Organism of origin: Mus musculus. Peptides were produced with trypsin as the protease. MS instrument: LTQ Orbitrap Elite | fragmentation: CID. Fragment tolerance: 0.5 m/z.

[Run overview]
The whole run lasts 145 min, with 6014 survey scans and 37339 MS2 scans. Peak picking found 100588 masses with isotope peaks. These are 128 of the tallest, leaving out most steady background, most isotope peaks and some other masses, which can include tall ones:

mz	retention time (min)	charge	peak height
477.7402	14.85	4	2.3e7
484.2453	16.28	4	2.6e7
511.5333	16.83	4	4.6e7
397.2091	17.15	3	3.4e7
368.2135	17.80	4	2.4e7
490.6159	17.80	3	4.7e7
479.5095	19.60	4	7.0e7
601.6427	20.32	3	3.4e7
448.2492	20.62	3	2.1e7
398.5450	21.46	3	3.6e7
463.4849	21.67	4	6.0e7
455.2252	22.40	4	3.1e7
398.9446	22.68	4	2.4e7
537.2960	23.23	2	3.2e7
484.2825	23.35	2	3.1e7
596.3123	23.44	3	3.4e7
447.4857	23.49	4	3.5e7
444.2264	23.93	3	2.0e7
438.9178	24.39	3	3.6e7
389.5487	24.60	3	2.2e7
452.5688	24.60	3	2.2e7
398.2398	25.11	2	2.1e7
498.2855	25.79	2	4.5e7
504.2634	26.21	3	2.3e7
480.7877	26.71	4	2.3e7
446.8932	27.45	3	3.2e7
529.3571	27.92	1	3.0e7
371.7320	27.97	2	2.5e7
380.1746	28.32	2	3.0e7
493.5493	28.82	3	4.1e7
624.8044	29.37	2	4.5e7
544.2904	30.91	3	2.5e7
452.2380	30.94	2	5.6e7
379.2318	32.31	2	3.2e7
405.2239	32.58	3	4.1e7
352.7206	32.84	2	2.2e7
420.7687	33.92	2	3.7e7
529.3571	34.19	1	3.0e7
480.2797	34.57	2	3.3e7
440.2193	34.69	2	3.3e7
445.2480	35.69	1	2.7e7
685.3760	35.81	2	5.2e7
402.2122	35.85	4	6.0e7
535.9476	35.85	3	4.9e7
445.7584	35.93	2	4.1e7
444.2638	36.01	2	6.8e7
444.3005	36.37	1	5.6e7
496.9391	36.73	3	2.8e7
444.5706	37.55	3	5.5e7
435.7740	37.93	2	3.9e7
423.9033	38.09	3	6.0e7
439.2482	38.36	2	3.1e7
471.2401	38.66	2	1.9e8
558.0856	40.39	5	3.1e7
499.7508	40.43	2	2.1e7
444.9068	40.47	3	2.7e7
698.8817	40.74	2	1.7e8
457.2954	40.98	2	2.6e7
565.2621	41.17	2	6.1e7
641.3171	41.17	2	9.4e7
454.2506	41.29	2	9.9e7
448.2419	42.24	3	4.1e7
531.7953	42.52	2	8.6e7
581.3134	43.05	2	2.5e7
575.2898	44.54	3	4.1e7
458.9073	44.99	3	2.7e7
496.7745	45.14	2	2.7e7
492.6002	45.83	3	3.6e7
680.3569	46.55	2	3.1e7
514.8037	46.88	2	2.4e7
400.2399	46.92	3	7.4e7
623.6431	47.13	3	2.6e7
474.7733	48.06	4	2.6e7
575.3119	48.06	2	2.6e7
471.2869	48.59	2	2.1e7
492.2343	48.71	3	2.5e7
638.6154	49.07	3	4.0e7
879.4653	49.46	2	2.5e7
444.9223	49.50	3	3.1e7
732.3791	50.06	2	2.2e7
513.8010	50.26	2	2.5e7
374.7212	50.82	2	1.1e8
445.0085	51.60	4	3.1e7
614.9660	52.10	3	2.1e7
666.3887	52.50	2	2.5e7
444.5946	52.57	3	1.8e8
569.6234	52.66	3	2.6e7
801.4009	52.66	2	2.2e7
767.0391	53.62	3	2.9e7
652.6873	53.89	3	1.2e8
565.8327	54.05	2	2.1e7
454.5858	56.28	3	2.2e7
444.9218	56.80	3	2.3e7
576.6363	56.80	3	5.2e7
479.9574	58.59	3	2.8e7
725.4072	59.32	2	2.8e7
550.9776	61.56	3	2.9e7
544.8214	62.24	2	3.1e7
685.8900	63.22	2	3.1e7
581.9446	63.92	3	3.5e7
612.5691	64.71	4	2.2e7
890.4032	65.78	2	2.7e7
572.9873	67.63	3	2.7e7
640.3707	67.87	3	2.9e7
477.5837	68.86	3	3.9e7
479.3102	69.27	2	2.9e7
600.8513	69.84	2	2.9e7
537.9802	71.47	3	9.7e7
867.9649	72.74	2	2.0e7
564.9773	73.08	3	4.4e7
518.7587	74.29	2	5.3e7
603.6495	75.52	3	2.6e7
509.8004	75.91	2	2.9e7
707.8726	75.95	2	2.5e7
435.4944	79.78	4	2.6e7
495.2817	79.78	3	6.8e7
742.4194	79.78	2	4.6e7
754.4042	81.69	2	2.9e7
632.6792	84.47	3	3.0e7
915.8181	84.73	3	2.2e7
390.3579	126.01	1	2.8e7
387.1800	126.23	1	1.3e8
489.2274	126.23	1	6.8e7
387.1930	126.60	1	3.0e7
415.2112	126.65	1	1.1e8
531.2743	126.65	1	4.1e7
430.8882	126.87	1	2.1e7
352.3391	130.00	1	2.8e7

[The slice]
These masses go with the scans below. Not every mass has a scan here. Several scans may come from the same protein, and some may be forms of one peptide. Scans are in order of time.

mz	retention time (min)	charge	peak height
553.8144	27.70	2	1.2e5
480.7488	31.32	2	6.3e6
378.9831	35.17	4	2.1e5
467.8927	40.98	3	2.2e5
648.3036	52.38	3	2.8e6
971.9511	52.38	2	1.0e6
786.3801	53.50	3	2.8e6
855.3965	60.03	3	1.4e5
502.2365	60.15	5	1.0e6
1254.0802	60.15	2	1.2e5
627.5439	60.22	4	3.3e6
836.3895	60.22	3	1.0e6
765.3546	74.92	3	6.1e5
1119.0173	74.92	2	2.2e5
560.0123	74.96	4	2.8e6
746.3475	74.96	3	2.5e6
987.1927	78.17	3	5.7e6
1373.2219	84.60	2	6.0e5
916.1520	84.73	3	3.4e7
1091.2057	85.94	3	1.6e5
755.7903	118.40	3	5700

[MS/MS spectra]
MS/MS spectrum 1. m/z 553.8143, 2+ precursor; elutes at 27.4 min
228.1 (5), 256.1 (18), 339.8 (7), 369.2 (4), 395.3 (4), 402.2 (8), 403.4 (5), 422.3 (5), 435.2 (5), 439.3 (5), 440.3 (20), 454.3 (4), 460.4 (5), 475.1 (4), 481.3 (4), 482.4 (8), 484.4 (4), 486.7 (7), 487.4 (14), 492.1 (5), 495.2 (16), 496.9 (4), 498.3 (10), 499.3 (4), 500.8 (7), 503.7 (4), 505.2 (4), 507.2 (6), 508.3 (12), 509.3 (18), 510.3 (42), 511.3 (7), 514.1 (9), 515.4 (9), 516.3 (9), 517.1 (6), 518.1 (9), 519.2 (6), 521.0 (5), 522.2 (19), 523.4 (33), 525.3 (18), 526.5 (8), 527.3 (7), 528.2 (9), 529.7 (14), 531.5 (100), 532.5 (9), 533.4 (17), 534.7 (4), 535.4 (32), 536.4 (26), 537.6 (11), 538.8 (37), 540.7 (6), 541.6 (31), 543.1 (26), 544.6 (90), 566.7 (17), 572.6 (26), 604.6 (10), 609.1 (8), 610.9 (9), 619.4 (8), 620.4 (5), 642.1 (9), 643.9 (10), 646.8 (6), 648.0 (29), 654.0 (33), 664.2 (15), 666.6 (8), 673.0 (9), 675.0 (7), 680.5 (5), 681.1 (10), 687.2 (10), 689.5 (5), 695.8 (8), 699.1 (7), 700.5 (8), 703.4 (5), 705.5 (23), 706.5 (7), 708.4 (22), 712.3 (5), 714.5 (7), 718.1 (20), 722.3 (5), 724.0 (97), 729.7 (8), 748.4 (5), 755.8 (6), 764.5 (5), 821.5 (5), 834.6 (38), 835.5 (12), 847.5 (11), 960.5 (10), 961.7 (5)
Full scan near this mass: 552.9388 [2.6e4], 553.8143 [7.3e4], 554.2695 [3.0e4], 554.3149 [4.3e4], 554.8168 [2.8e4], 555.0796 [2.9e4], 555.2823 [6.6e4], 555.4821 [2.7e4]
Possible sequences:
1. SK[Carbamidomethyl]EFAQVIK - 0.65
2. [Carbamidomethyl]-SKEFAQVIK - 0.10
Protein: Fumarate hydratase, mitochondrial (Fh, P97807), if the peptide is right
Peak identities for the first candidate: 256.1 is b2-NH3; 402.2 is b3; 487.4 is y4; 510.3 is y8²⁺; 544.6 is prec-H2O²⁺; 705.5 is y6; 706.5 is y6 13C; 748.4 is b6; 834.6 is y7; 835.5 is y7 13C; 847.5 is b7; 960.5 is b8; 961.7 is b8 13C

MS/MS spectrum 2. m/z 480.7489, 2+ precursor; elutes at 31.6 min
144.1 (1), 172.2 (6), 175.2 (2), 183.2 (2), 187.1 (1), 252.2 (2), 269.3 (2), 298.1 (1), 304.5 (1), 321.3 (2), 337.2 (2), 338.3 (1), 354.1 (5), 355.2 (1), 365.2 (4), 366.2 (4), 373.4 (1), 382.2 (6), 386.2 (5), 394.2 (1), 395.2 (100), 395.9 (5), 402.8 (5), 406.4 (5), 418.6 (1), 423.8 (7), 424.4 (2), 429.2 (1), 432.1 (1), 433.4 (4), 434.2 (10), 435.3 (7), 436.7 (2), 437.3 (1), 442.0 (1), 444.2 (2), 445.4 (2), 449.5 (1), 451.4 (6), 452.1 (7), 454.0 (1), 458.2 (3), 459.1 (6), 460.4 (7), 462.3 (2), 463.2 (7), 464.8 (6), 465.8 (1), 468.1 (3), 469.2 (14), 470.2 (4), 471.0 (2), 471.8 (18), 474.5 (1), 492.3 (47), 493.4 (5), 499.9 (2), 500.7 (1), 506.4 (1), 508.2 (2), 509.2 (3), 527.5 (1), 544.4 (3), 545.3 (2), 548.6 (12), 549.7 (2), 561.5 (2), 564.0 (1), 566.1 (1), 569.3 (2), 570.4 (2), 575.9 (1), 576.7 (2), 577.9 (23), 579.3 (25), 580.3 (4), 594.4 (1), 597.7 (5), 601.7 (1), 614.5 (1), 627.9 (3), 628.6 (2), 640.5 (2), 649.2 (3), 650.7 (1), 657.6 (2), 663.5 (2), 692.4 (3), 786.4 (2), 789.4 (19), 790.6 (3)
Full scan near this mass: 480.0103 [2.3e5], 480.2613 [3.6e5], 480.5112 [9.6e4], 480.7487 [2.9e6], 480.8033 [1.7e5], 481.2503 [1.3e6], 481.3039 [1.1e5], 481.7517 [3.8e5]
Possible sequences:
1. [Carbamidomethyl]-GGPLSGPYR - 0.70
Protein: Carbonic anhydrase 3 (Ca3, P16015), if the peptide is right
Peak identities: 172.2 is b2; 382.2 is b4; 395.2 is y7²⁺; 423.8 is y8²⁺; 435.3 is y3; 469.2 is b5; 470.2 is b5 13C; 471.8 is prec-H2O²⁺; 492.3 is y4; 493.4 is y4 13C; 508.2 is b6-H2O; 579.3 is y5; 580.3 is y5 13C; 692.4 is y6; 789.4 is y7; 790.6 is y7 13C

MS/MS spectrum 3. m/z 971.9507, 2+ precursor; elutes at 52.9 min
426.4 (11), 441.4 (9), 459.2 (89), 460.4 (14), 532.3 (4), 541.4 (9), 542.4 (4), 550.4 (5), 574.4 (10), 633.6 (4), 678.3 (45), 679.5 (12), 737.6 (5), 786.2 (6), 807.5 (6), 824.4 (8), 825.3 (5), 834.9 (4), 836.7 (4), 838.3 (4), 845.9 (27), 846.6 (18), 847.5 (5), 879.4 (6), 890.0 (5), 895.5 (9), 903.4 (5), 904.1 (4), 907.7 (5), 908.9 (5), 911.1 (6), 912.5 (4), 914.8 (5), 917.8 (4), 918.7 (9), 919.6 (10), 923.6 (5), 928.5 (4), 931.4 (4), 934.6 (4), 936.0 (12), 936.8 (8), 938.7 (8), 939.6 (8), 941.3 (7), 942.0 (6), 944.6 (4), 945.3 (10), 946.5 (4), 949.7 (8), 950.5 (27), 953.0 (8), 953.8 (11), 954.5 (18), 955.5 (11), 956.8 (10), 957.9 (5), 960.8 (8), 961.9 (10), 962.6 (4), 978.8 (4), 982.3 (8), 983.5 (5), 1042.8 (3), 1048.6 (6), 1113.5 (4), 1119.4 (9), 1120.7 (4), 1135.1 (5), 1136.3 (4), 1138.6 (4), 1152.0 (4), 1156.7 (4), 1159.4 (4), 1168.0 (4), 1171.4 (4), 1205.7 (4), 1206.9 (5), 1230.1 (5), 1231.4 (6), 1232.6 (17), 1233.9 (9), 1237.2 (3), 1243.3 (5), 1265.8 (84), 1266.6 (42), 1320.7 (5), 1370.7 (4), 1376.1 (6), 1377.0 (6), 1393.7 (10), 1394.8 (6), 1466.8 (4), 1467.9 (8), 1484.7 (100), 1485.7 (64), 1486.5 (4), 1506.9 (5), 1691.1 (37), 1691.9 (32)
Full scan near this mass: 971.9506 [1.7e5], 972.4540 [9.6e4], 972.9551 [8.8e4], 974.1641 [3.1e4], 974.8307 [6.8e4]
Possible sequences:
1. HDPSLQPWSASYDPGSAK - 0.99
Protein: Carbonic anhydrase 3 (Ca3, P16015)
Peak identities: 441.4 is y5-H2O; 459.2 is y5; 460.4 is y5 13C; 532.3 is b5-H2O; 550.4 is b5; 574.4 is y6; 678.3 is b6; 679.5 is b6 13C; 737.6 is y7; 807.5 is y8-NH3; 824.4 is y8; 825.3 is y8 13C; 845.9 is y16²⁺; 895.5 is y9; 944.6 is b8-NH3; 982.3 is y10; 983.5 is y10 13C; 1048.6 is b9; 1119.4 is b10; 1265.8 is y12; 1266.6 is y12 13C; 1393.7 is y13; 1394.8 is y13 13C; 1466.8 is b13-H2O; 1467.9 is b13-NH3; 1484.7 is b13; 1485.7 is b13 13C; 1506.9 is y14; 1691.1 is y16; 1691.9 is y16 13C

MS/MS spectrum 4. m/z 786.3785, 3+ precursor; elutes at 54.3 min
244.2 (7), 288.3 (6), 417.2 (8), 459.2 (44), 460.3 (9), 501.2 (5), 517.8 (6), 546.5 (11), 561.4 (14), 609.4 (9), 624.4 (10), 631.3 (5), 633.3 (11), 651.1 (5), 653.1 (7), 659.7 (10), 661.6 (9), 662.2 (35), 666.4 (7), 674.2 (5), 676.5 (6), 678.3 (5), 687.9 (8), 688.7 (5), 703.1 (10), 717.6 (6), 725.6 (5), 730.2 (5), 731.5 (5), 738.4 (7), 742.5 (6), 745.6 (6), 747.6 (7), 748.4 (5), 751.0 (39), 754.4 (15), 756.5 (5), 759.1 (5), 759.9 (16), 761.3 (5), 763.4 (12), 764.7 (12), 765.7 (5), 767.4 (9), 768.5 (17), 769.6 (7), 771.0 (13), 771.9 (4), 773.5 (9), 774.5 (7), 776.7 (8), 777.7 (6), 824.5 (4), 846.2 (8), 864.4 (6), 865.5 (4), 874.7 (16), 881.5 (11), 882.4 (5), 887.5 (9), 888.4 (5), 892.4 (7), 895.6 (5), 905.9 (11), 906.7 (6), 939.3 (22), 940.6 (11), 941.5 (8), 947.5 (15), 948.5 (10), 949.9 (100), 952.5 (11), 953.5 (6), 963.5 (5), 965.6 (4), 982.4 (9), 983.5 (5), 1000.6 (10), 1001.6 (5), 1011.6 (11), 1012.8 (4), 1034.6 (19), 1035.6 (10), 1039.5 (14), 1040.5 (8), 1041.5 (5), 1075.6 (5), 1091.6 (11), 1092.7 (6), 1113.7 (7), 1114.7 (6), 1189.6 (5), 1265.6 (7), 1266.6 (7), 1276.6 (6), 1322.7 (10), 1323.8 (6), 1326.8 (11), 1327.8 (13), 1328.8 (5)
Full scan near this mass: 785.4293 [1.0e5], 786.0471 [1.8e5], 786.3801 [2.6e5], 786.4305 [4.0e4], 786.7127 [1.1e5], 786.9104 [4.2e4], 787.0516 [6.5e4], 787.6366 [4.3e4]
Possible sequences: unassigned

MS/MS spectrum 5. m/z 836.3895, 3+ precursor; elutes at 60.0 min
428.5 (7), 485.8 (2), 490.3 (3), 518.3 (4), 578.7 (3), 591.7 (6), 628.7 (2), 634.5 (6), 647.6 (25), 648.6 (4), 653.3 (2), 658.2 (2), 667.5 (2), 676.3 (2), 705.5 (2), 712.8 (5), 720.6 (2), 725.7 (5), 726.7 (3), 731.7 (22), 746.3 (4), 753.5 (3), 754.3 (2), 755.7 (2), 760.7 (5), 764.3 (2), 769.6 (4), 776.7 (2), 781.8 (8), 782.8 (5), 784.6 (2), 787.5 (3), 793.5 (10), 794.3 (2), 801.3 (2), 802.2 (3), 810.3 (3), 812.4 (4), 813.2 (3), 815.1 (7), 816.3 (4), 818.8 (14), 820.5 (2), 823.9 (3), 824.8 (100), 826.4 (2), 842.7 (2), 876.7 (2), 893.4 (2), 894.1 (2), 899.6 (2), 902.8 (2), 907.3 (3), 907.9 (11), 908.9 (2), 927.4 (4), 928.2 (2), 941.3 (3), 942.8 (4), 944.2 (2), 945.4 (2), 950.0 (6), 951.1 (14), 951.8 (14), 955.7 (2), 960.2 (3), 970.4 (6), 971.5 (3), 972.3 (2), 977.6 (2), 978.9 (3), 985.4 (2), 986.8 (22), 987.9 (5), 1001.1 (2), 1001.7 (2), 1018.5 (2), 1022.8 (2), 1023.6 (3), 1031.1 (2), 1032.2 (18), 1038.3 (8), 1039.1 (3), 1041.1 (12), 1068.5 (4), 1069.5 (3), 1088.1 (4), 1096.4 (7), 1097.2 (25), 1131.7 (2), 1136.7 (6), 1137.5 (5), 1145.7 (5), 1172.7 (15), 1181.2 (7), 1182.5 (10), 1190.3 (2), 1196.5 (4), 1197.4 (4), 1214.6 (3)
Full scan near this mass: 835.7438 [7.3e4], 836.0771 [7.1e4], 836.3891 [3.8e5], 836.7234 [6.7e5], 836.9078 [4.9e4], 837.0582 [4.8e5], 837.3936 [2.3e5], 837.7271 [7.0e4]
Possible sequences:
1. EWGYASHNGPDHWHELYPIAK - 0.99
Protein: Carbonic anhydrase 3 (Ca3, P16015)
Peak identities: 428.5 is y4; 647.6 is y10²⁺; 731.7 is y19³⁺; 793.5 is y20³⁺; 907.9 is y15²⁺; 945.4 is b8; 951.1 is y16²⁺; 986.8 is y17²⁺; 1214.6 is b11

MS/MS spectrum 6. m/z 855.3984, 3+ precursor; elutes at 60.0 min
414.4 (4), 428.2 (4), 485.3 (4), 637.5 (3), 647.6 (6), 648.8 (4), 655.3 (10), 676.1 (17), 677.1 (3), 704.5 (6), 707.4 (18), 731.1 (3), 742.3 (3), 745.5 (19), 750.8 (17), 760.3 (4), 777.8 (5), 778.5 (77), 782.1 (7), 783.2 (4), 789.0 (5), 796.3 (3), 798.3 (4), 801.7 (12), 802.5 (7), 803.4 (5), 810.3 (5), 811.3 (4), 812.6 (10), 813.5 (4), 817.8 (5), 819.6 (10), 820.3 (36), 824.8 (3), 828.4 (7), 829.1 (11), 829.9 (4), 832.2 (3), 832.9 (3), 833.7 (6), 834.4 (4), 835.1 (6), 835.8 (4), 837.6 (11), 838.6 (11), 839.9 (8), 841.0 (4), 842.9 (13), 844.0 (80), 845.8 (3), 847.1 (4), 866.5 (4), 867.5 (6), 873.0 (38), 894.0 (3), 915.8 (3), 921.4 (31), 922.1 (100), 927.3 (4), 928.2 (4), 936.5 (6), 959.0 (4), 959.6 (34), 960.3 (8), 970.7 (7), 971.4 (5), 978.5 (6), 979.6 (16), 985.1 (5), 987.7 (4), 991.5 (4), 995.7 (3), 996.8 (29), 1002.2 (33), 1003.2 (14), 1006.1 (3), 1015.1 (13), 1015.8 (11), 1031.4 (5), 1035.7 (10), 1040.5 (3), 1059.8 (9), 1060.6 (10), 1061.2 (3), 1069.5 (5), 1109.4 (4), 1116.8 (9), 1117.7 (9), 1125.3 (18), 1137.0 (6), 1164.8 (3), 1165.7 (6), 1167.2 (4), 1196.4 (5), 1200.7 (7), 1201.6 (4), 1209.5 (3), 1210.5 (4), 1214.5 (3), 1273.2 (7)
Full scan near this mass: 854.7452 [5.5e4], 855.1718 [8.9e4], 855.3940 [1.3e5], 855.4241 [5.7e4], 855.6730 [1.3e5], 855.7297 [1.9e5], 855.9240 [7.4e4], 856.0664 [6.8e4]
Compared with scan 5, the neutral mass is about 57.03 Da heavier. Recurring here: that scan's b11 and y4. Shifted by that mass, divided by the ion's charge: that scan's b8 to 1002.2 (b9 here), y10²⁺ to 676.1, y16²⁺ to 979.6, y17²⁺ to 1015.1, y20³⁺ to 812.6.
Possible sequences:
1. EWGYASHNGPDH[Carbamidomethyl]WHELYPIAK - 0.60
2. EWGYASHNGPDHWH[Carbamidomethyl]ELYPIAK - 0.10
Protein: Carbonic anhydrase 3 (Ca3, P16015), if the peptide is right
Peak identities for the first candidate: 428.2 is y4; 676.1 is y10²⁺; 745.5 is b18³⁺; 812.6 is y20³⁺; 922.1 is b15-H2O²⁺; 979.6 is y16²⁺; 1002.2 is b9; 1003.2 is b9 13C; 1015.1 is y17²⁺; 1125.3 is y19²⁺; 1214.5 is b11

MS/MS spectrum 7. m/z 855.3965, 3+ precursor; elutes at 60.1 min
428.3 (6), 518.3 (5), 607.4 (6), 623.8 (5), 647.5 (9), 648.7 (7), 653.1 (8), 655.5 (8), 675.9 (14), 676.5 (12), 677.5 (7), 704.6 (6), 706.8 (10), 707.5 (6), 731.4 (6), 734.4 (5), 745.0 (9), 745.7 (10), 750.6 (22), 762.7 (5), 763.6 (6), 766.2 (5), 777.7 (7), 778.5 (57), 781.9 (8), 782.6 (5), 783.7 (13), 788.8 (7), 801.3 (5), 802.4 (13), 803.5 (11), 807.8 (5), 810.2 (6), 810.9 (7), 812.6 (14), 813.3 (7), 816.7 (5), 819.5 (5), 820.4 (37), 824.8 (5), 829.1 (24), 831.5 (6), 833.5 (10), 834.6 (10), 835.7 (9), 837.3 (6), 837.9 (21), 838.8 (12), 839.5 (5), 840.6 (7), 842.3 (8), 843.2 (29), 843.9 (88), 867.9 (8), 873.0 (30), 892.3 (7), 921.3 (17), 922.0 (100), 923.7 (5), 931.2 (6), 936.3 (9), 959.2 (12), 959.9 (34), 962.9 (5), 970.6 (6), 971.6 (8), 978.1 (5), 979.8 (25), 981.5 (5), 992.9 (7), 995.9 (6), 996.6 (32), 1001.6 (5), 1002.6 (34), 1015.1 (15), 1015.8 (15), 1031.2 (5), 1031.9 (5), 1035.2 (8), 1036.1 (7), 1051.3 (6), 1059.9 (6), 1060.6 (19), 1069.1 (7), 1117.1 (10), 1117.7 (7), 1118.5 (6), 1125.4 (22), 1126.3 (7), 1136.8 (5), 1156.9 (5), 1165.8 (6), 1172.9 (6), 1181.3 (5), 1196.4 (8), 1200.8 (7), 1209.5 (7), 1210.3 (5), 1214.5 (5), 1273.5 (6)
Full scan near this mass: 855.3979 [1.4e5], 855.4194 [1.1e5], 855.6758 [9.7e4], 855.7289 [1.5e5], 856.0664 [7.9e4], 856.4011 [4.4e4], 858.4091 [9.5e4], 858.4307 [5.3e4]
Relative to scan 5, this peptide measures about 57.02 Da heavier. The peaks in common include scan 5's b11 and y4. Moved by the same mass, divided by the ion's charge: that scan's b8 to 1002.6 (b9 here), y10²⁺ to 675.9, y15²⁺ to 936.3, y16²⁺ to 979.8, y17²⁺ to 1015.1.
Possible sequences:
1. EWGYASHNGPDH[Carbamidomethyl]WHELYPIAK - 0.60
2. EWGYASHNGPDHWH[Carbamidomethyl]ELYPIAK - 0.10
Protein: Carbonic anhydrase 3 (Ca3, P16015), if the peptide is right
Peak identities for the first candidate: 428.3 is y4; 675.9 is y10²⁺; 750.6 is y19³⁺; 781.9 is y12²⁺; 812.6 is y20³⁺; 813.3 is b7-H2O; 833.5 is y7; 867.9 is y14²⁺; 922.0 is b15-H2O²⁺; 936.3 is y15²⁺; 979.8 is y16²⁺; 1002.6 is b9; 1015.1 is y17²⁺; 1125.4 is y19²⁺; 1214.5 is b11

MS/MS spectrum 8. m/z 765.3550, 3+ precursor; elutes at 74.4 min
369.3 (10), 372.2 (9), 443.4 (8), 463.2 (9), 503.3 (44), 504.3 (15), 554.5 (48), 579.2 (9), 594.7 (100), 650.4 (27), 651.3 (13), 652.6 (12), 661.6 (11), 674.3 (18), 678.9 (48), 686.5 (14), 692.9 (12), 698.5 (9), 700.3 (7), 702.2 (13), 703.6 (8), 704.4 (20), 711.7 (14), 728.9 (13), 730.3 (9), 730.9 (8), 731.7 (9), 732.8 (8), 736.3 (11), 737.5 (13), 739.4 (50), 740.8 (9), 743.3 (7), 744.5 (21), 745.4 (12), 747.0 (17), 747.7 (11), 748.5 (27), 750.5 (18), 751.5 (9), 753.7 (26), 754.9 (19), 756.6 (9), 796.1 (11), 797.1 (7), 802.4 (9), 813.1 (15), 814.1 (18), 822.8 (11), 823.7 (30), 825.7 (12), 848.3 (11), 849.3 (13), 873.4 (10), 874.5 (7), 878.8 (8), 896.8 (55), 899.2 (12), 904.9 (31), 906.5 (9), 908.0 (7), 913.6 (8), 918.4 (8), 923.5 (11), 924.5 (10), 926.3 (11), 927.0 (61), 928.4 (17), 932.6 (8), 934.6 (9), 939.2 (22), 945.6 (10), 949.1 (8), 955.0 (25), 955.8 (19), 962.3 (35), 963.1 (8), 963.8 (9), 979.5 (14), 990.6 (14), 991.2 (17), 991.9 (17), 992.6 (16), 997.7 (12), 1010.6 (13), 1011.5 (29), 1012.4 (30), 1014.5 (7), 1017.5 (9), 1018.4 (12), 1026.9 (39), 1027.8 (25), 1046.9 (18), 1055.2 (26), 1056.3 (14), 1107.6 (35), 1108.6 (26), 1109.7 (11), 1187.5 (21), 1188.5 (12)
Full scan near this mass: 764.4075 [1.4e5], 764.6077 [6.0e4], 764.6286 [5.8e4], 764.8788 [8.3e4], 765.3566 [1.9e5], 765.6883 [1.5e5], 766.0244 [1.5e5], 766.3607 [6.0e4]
Possible sequences:
1. [Carbamidomethyl]-GKEAPFTHFDPSC[Carbamidomethyl]LFPAC[Carbamidomethyl]R - 0.35
2. GK[Carbamidomethyl]EAPFTHFDPSC[Carbamidomethyl]LFPAC[Carbamidomethyl]R - 0.20
3. GKE[Carbamidomethyl]APFTHFDPSC[Carbamidomethyl]LFPAC[Carbamidomethyl]R - 0.05
Protein: Carbonic anhydrase 3 (Ca3, P16015), if the peptide is right
Peak identities for the first candidate: 372.2 is b3; 443.4 is b4; 503.3 is y4; 504.3 is y4 13C; 554.5 is y9²⁺; 594.7 is b10²⁺; 650.4 is y5; 651.3 is y5 13C; 686.5 is b12²⁺; 822.8 is b14²⁺; 896.8 is b15²⁺; 923.5 is y7; 962.3 is y16²⁺; 1010.6 is y8; 1026.9 is y17²⁺; 1107.6 is y9; 1108.6 is y9 13C; 1187.5 is b10; 1188.5 is b10 13C

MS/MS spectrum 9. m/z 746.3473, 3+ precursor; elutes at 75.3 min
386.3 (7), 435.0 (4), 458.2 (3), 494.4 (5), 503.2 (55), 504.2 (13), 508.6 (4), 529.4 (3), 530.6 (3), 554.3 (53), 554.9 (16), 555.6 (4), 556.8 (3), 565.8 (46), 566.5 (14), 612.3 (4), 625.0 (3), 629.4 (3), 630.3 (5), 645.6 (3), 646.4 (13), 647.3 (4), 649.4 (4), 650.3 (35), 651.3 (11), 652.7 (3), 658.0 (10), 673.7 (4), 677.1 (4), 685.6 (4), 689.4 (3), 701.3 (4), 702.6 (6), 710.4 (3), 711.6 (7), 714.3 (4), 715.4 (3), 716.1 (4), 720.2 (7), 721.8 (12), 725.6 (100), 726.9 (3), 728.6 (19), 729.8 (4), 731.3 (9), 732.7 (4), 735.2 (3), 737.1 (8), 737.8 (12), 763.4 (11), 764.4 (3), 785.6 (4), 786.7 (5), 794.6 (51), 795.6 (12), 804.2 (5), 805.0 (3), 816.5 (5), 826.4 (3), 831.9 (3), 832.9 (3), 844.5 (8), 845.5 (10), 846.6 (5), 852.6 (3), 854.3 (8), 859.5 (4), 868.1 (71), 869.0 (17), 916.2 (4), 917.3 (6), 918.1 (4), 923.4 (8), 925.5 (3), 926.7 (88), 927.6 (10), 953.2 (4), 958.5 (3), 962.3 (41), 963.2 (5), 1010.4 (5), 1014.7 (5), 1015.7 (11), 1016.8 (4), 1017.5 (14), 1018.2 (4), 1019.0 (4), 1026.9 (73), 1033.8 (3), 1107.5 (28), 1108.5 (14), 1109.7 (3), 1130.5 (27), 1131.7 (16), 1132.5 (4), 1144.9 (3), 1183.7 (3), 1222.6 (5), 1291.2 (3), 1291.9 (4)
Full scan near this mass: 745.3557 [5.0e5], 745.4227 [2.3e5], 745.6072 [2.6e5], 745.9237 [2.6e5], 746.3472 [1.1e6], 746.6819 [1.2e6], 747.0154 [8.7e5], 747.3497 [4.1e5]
Possible sequences:
1. GKEAPFTHFDPSC[Carbamidomethyl]LFPAC[Carbamidomethyl]R - 0.99
Protein: Carbonic anhydrase 3 (Ca3, P16015)
Peak identities: 503.2 is y4; 504.2 is y4 13C; 554.3 is y9²⁺; 565.8 is b10²⁺; 630.3 is b6; 650.3 is y5; 651.3 is y5 13C; 658.0 is b12²⁺; 714.3 is b7-NH3; 731.3 is b7; 737.8 is b13²⁺; 763.4 is y6; 764.4 is y6 13C; 794.6 is b14²⁺; 868.1 is b15²⁺; 923.4 is y7; 926.7 is y15²⁺; 962.3 is y16²⁺; 1010.4 is y8; 1017.5 is y17-H2O²⁺; 1026.9 is y17²⁺; 1107.5 is y9; 1108.5 is y9 13C; 1130.5 is b10; 1131.7 is b10 13C; 1222.6 is y10

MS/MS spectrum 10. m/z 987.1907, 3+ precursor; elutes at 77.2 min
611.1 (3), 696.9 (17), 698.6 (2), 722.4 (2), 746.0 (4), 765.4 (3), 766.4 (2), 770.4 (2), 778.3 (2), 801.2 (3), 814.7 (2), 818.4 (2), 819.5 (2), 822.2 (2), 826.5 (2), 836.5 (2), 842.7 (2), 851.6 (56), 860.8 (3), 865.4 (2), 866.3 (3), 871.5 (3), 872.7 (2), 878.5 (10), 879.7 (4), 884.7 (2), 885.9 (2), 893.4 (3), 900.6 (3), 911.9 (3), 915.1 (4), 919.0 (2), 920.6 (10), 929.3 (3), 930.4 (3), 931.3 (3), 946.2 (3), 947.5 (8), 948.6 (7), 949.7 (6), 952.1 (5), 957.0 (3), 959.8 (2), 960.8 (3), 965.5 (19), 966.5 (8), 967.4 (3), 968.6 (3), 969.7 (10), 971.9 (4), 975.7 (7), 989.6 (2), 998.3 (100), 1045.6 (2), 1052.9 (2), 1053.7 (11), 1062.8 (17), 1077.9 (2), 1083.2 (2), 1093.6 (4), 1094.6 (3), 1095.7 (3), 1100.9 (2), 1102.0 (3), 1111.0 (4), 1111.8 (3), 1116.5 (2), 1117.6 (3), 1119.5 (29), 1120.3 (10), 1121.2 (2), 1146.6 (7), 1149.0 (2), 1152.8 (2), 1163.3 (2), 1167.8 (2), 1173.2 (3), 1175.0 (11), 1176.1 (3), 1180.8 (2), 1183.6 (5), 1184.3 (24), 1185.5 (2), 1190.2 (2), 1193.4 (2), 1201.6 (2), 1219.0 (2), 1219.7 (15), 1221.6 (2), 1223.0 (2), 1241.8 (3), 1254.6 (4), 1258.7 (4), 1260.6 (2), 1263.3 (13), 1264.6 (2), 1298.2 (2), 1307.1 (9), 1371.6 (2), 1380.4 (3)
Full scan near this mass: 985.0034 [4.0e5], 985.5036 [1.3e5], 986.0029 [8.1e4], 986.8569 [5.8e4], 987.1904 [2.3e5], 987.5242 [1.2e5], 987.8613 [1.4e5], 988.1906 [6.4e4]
Possible sequences:
1. SLFSSAENEPPVPLVGN[Deamidated]WRPPQPVKGR - 0.60
2. SLFSSAENEPPVPLVGNWRPPQ[Deamidated]PVKGR - 0.25
Protein: Carbonic anhydrase 3 (Ca3, P16015)
Peak identities for the first candidate: 696.9 is y12²⁺; 722.4 is b7; 851.6 is y15²⁺; 878.5 is y8; 920.6 is y25³⁺; 965.5 is b9; 966.5 is b9 13C; 998.3 is y18²⁺; 1053.7 is y19-H2O²⁺; 1062.8 is y19²⁺; 1119.5 is y20²⁺; 1184.3 is y21²⁺; 1219.7 is y22²⁺; 1258.7 is b12; 1263.3 is y23²⁺; 1307.1 is y24²⁺

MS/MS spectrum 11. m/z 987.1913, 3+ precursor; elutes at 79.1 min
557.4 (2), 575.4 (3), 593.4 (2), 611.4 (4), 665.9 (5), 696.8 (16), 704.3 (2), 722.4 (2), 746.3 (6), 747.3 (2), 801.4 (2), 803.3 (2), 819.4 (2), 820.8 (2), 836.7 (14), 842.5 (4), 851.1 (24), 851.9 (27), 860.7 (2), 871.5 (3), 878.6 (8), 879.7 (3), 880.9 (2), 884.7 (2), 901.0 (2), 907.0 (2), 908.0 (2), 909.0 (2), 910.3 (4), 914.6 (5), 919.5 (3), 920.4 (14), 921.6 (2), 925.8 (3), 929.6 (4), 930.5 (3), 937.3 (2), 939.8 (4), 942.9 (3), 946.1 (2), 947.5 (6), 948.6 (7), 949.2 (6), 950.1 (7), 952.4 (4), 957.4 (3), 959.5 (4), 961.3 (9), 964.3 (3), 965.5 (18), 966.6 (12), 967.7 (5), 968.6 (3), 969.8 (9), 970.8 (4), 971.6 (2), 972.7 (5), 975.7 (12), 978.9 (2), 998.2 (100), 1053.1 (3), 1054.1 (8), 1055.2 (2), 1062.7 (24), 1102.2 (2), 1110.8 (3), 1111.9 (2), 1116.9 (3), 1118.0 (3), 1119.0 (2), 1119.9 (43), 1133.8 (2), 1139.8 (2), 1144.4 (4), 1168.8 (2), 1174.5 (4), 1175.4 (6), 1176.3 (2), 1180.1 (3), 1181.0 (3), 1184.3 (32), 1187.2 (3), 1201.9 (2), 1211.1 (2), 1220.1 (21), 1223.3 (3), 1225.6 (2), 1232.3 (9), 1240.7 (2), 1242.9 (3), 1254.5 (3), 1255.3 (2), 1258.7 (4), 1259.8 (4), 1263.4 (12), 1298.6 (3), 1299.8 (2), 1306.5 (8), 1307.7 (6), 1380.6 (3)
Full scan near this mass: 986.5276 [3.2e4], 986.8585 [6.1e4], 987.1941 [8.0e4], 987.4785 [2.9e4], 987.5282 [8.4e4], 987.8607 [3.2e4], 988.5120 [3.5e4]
Possible sequences:
1. SLFSSAENEPPVPLVGNWRPPQ[Deamidated]PVKGR - 0.45
2. SLFSSAENEPPVPLVGN[Deamidated]WRPPQPVKGR - 0.40
Protein: Carbonic anhydrase 3 (Ca3, P16015)
Peak identities for the first candidate: 593.4 is b6; 722.4 is b7; 836.7 is b8; 851.9 is y15²⁺; 965.5 is b9; 966.6 is b9 13C; 998.2 is y18²⁺; 1062.7 is b10 or y19²⁺; 1119.9 is y20²⁺; 1184.3 is y21²⁺; 1220.1 is y22²⁺; 1258.7 is b12; 1259.8 is b12 13C; 1263.4 is y23²⁺

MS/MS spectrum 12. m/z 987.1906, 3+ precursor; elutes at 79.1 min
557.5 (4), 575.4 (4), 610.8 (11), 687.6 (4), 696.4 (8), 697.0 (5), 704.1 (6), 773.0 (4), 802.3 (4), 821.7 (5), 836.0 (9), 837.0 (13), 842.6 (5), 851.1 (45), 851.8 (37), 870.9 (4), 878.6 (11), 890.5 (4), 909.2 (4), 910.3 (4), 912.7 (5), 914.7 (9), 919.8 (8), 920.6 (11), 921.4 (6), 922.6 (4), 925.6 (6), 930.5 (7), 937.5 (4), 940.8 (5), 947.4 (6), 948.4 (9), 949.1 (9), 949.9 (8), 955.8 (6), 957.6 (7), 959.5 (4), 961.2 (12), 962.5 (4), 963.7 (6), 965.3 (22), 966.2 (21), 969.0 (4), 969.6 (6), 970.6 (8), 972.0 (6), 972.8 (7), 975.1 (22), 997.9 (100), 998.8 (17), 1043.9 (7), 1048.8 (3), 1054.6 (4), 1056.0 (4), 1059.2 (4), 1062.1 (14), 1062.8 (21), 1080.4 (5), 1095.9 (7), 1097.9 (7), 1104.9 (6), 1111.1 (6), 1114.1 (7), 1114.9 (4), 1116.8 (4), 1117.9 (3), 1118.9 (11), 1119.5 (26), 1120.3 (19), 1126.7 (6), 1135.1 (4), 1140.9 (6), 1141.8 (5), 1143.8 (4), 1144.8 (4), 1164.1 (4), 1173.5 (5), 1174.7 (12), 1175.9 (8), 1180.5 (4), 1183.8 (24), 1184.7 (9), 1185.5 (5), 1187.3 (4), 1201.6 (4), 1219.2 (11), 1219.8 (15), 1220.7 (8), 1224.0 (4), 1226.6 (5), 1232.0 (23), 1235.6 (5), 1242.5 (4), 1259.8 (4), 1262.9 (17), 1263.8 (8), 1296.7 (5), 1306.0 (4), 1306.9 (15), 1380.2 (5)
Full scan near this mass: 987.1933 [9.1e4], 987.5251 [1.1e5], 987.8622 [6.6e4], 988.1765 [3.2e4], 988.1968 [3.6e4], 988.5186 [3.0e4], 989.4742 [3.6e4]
Possible sequences:
1. SLFSSAENEPPVPLVGNWRPPQPVKGR selected as M+1 - 0.45
2. SLFSSAEN[Deamidated]EPPVPLVGNWRPPQPVKGR - 0.40
Protein: Carbonic anhydrase 3 (Ca3, P16015)
Peak identities for the first candidate: 610.8 is y10²⁺; 696.4 is y12²⁺; 851.1 is y15²⁺; 878.6 is y8; 948.4 is b9-NH3; 965.3 is b9; 997.9 is y18²⁺; 1062.1 is y19²⁺; 1119.5 is y20²⁺; 1174.7 is y21-H2O²⁺; 1183.8 is y21²⁺; 1219.2 is y22²⁺; 1262.9 is y23²⁺

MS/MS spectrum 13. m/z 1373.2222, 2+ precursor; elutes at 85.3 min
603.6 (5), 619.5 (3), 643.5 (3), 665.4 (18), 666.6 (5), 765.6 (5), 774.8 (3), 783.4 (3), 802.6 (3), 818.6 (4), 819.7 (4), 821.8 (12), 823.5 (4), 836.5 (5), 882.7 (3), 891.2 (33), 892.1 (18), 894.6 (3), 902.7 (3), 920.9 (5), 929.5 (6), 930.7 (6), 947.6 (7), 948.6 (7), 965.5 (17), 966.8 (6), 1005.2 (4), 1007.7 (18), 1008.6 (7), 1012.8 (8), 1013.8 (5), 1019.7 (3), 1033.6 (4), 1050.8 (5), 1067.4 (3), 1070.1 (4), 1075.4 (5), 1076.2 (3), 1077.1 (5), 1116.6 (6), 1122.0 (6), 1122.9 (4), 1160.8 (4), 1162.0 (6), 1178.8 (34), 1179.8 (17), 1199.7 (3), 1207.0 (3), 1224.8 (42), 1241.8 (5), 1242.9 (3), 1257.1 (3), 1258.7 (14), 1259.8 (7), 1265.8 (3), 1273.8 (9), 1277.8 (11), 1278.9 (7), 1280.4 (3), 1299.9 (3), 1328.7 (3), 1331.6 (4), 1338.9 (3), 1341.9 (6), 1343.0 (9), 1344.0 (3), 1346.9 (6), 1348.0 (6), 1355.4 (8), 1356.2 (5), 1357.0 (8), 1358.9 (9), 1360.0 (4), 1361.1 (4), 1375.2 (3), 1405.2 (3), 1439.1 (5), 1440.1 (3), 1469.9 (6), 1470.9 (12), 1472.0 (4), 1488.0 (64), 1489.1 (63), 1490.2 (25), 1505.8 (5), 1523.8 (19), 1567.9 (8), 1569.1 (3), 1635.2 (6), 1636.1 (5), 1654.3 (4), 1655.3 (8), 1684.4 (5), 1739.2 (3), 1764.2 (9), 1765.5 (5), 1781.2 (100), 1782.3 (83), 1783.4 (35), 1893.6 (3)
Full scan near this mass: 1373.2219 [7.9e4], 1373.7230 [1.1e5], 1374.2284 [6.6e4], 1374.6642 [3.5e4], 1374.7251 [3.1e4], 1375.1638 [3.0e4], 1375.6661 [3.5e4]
Possible sequences:
1. SLFSSAENEPPVPLVGNWRPPQPVK - 0.99
Protein: Carbonic anhydrase 3 (Ca3, P16015)
Peak identities: 665.4 is y6; 666.6 is y6 13C; 818.6 is b8-H2O; 821.8 is y7; 836.5 is b8; 891.2 is y16²⁺; 947.6 is b9-H2O; 948.6 is b9-NH3; 965.5 is b9; 1007.7 is y8; 1008.6 is y8 13C; 1012.8 is y18²⁺; 1160.8 is y10-H2O; 1178.8 is y10; 1179.8 is y10 13C; 1258.7 is b12; 1277.8 is y11; 1278.9 is y11 13C; 1470.9 is y13-NH3; 1472.0 is y13-NH3 13C; 1488.0 is y13; 1489.1 is y13 13C; 1567.9 is b15; 1569.1 is b15 13C; 1764.2 is y16-NH3; 1781.2 is y16; 1782.3 is y16 13C

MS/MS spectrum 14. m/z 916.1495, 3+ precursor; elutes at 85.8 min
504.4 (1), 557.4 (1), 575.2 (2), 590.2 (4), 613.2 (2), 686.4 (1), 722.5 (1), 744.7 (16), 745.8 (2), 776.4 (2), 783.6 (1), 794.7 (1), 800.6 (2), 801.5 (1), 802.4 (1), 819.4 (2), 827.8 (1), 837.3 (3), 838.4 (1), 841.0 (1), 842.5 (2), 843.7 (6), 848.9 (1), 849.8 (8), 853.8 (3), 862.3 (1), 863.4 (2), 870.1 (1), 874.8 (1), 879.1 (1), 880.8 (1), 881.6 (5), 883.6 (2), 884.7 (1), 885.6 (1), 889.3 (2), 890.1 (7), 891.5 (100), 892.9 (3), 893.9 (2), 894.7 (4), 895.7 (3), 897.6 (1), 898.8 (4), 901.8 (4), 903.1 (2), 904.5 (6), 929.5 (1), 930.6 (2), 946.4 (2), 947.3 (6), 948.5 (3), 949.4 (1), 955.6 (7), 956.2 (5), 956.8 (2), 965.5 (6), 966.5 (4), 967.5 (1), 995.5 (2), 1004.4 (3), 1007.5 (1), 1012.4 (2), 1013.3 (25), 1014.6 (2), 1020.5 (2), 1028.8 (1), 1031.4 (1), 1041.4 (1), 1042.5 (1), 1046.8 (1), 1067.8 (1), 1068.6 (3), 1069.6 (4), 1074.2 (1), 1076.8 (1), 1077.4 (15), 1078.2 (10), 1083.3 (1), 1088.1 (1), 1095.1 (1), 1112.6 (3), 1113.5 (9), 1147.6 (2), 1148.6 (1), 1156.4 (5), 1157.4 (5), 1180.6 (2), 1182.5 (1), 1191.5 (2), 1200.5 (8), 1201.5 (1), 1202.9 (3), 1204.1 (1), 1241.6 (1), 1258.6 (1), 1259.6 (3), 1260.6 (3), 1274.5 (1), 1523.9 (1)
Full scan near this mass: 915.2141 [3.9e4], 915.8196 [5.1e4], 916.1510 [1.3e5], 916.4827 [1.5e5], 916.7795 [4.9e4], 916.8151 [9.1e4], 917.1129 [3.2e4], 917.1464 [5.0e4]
Possible sequences:
1. SLFSSAENEPPVPLVGN[Deamidated]WRPPQPVK - 0.85
Protein: Carbonic anhydrase 3 (Ca3, P16015)
Peak identities: 744.7 is y13²⁺; 800.6 is y22³⁺; 849.8 is y23³⁺; 891.5 is y16²⁺; 956.2 is y17²⁺; 965.5 is b9; 966.5 is b9 13C; 1013.3 is y18²⁺; 1068.6 is y19-H2O²⁺; 1077.4 is y19²⁺; 1113.5 is y20²⁺; 1202.9 is b22²⁺

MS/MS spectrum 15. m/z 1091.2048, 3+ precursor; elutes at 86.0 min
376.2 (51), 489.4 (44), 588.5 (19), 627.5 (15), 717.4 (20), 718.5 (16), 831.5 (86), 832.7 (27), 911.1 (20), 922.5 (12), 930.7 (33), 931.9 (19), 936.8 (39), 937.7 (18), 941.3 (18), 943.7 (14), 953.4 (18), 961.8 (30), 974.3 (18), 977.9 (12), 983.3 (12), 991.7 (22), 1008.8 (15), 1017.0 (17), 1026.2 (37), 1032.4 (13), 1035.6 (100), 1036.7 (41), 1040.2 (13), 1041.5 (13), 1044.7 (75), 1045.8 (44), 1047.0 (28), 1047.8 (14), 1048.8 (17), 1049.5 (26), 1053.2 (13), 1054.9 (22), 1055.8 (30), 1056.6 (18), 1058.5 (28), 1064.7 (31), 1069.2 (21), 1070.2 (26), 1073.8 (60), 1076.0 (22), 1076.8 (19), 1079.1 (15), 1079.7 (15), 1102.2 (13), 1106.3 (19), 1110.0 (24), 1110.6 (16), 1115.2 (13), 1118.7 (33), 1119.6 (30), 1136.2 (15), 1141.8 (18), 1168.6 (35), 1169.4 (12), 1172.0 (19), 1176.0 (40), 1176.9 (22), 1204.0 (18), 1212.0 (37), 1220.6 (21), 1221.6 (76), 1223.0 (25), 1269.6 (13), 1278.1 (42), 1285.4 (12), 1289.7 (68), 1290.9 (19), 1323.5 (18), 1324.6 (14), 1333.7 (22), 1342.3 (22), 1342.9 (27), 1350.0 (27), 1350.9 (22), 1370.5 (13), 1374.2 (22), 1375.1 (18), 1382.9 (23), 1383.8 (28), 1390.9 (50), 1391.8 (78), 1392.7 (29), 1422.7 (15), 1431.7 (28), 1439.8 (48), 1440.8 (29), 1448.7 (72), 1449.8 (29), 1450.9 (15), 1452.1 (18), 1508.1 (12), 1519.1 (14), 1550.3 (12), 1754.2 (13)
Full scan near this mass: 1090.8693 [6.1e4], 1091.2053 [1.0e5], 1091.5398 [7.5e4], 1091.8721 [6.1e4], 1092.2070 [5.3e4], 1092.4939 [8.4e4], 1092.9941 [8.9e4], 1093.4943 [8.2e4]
Possible sequences:
1. LNDHFPLVVWQTGSGTQTNMNVNEVISNR selected as M+1 - 0.75
2. LNDHFPLVVWQ[Deamidated]TGSGTQTNMNVNEVISNR - 0.05
Protein: Fumarate hydratase, mitochondrial (Fh, P97807)
Peak identities for the first candidate: 376.2 is y3; 489.4 is y4; 588.5 is y5; 627.5 is b5; 717.4 is y6; 831.5 is y7; 832.7 is y7 13C; 911.1 is y17²⁺; 930.7 is y8; 936.8 is b8; 937.7 is b8 13C; 941.3 is b17²⁺; 961.8 is y18²⁺; 991.7 is b18²⁺; 1035.6 is b9; 1036.7 is b9 13C; 1044.7 is y9; 1045.8 is y9 13C; 1048.8 is b19²⁺; 1118.7 is y20²⁺; 1220.6 is b22²⁺; 1221.6 is b10; 1289.7 is y11; 1342.3 is b24²⁺; 1350.0 is b11; 1350.9 is b11 13C; 1382.9 is b25-H2O²⁺; 1390.9 is y12; 1391.8 is b25²⁺; 1448.7 is b26²⁺; 1508.1 is b13

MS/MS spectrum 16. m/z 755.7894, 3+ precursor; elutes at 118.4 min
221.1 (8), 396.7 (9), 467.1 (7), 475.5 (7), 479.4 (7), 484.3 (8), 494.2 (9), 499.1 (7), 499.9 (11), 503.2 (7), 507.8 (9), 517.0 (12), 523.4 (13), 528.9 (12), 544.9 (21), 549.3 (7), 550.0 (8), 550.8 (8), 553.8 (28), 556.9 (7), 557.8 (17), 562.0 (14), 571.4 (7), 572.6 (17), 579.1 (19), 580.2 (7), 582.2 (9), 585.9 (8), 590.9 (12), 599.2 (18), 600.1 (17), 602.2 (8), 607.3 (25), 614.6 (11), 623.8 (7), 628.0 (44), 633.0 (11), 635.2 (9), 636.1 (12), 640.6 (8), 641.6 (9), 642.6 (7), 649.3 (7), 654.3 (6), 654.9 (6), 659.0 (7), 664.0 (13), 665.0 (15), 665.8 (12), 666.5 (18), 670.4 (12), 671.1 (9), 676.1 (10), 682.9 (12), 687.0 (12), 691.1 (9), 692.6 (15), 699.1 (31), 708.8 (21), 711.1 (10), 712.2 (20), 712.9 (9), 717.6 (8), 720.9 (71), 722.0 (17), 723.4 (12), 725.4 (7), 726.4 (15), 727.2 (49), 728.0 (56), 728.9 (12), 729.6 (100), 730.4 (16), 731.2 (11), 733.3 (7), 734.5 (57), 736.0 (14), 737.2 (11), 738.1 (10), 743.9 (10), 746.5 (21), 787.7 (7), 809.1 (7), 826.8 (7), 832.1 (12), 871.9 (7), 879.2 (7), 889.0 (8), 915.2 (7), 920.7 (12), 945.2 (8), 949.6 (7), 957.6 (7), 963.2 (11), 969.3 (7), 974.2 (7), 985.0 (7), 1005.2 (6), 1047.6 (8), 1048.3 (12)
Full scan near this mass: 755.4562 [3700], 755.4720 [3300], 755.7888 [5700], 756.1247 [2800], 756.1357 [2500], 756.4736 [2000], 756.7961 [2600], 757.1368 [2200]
Possible sequences: unidentified

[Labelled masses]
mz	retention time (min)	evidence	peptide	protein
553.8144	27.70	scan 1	SK[Carbamidomethyl]EFAQVIK (uncertain)	Fh, if the peptide is right
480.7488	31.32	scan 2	[Carbamidomethyl]-GGPLSGPYR (uncertain)	Ca3, if the peptide is right
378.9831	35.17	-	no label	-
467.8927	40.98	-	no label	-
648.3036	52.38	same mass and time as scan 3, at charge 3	HDPSLQPWSASYDPGSAK	Ca3
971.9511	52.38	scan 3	HDPSLQPWSASYDPGSAK	Ca3
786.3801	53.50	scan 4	no label	-
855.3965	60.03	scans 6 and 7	EWGYASHNGPDH[Carbamidomethyl]WHELYPIAK (uncertain)	Ca3, if the peptide is right
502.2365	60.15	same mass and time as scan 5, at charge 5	EWGYASHNGPDHWHELYPIAK	Ca3
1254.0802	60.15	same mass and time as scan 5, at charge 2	EWGYASHNGPDHWHELYPIAK	Ca3
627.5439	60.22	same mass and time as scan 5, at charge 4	EWGYASHNGPDHWHELYPIAK	Ca3
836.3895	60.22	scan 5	EWGYASHNGPDHWHELYPIAK	Ca3
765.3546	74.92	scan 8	[Carbamidomethyl]-GKEAPFTHFDPSC[Carbamidomethyl]LFPAC[Carbamidomethyl]R (only a guess)	Ca3, if the peptide is right
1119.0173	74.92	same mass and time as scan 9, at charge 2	GKEAPFTHFDPSC[Carbamidomethyl]LFPAC[Carbamidomethyl]R	Ca3
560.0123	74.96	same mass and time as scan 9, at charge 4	GKEAPFTHFDPSC[Carbamidomethyl]LFPAC[Carbamidomethyl]R	Ca3
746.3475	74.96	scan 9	GKEAPFTHFDPSC[Carbamidomethyl]LFPAC[Carbamidomethyl]R	Ca3
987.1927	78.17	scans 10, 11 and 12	SLFSSAENEPPVPLVGN[Deamidated]WRPPQPVKGR (site uncertain)	Ca3
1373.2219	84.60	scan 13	SLFSSAENEPPVPLVGNWRPPQPVK	Ca3
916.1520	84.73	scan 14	SLFSSAENEPPVPLVGN[Deamidated]WRPPQPVK	Ca3
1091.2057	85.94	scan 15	LNDHFPLVVWQTGSGTQTNMNVNEVISNR selected as M+1 (modification uncertain)	Fh
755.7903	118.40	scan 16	no label	-

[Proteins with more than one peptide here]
- Scans 3, 5, 9, 10, 11, 12, 13 and 14: 5 peptides of Carbonic anhydrase 3 (Ca3, P16015). These scans cover residues 4-24, 40-57, 170-188 and 227-253 of its 260 residues. Scans 2, 6, 7 and 8 may belong here too.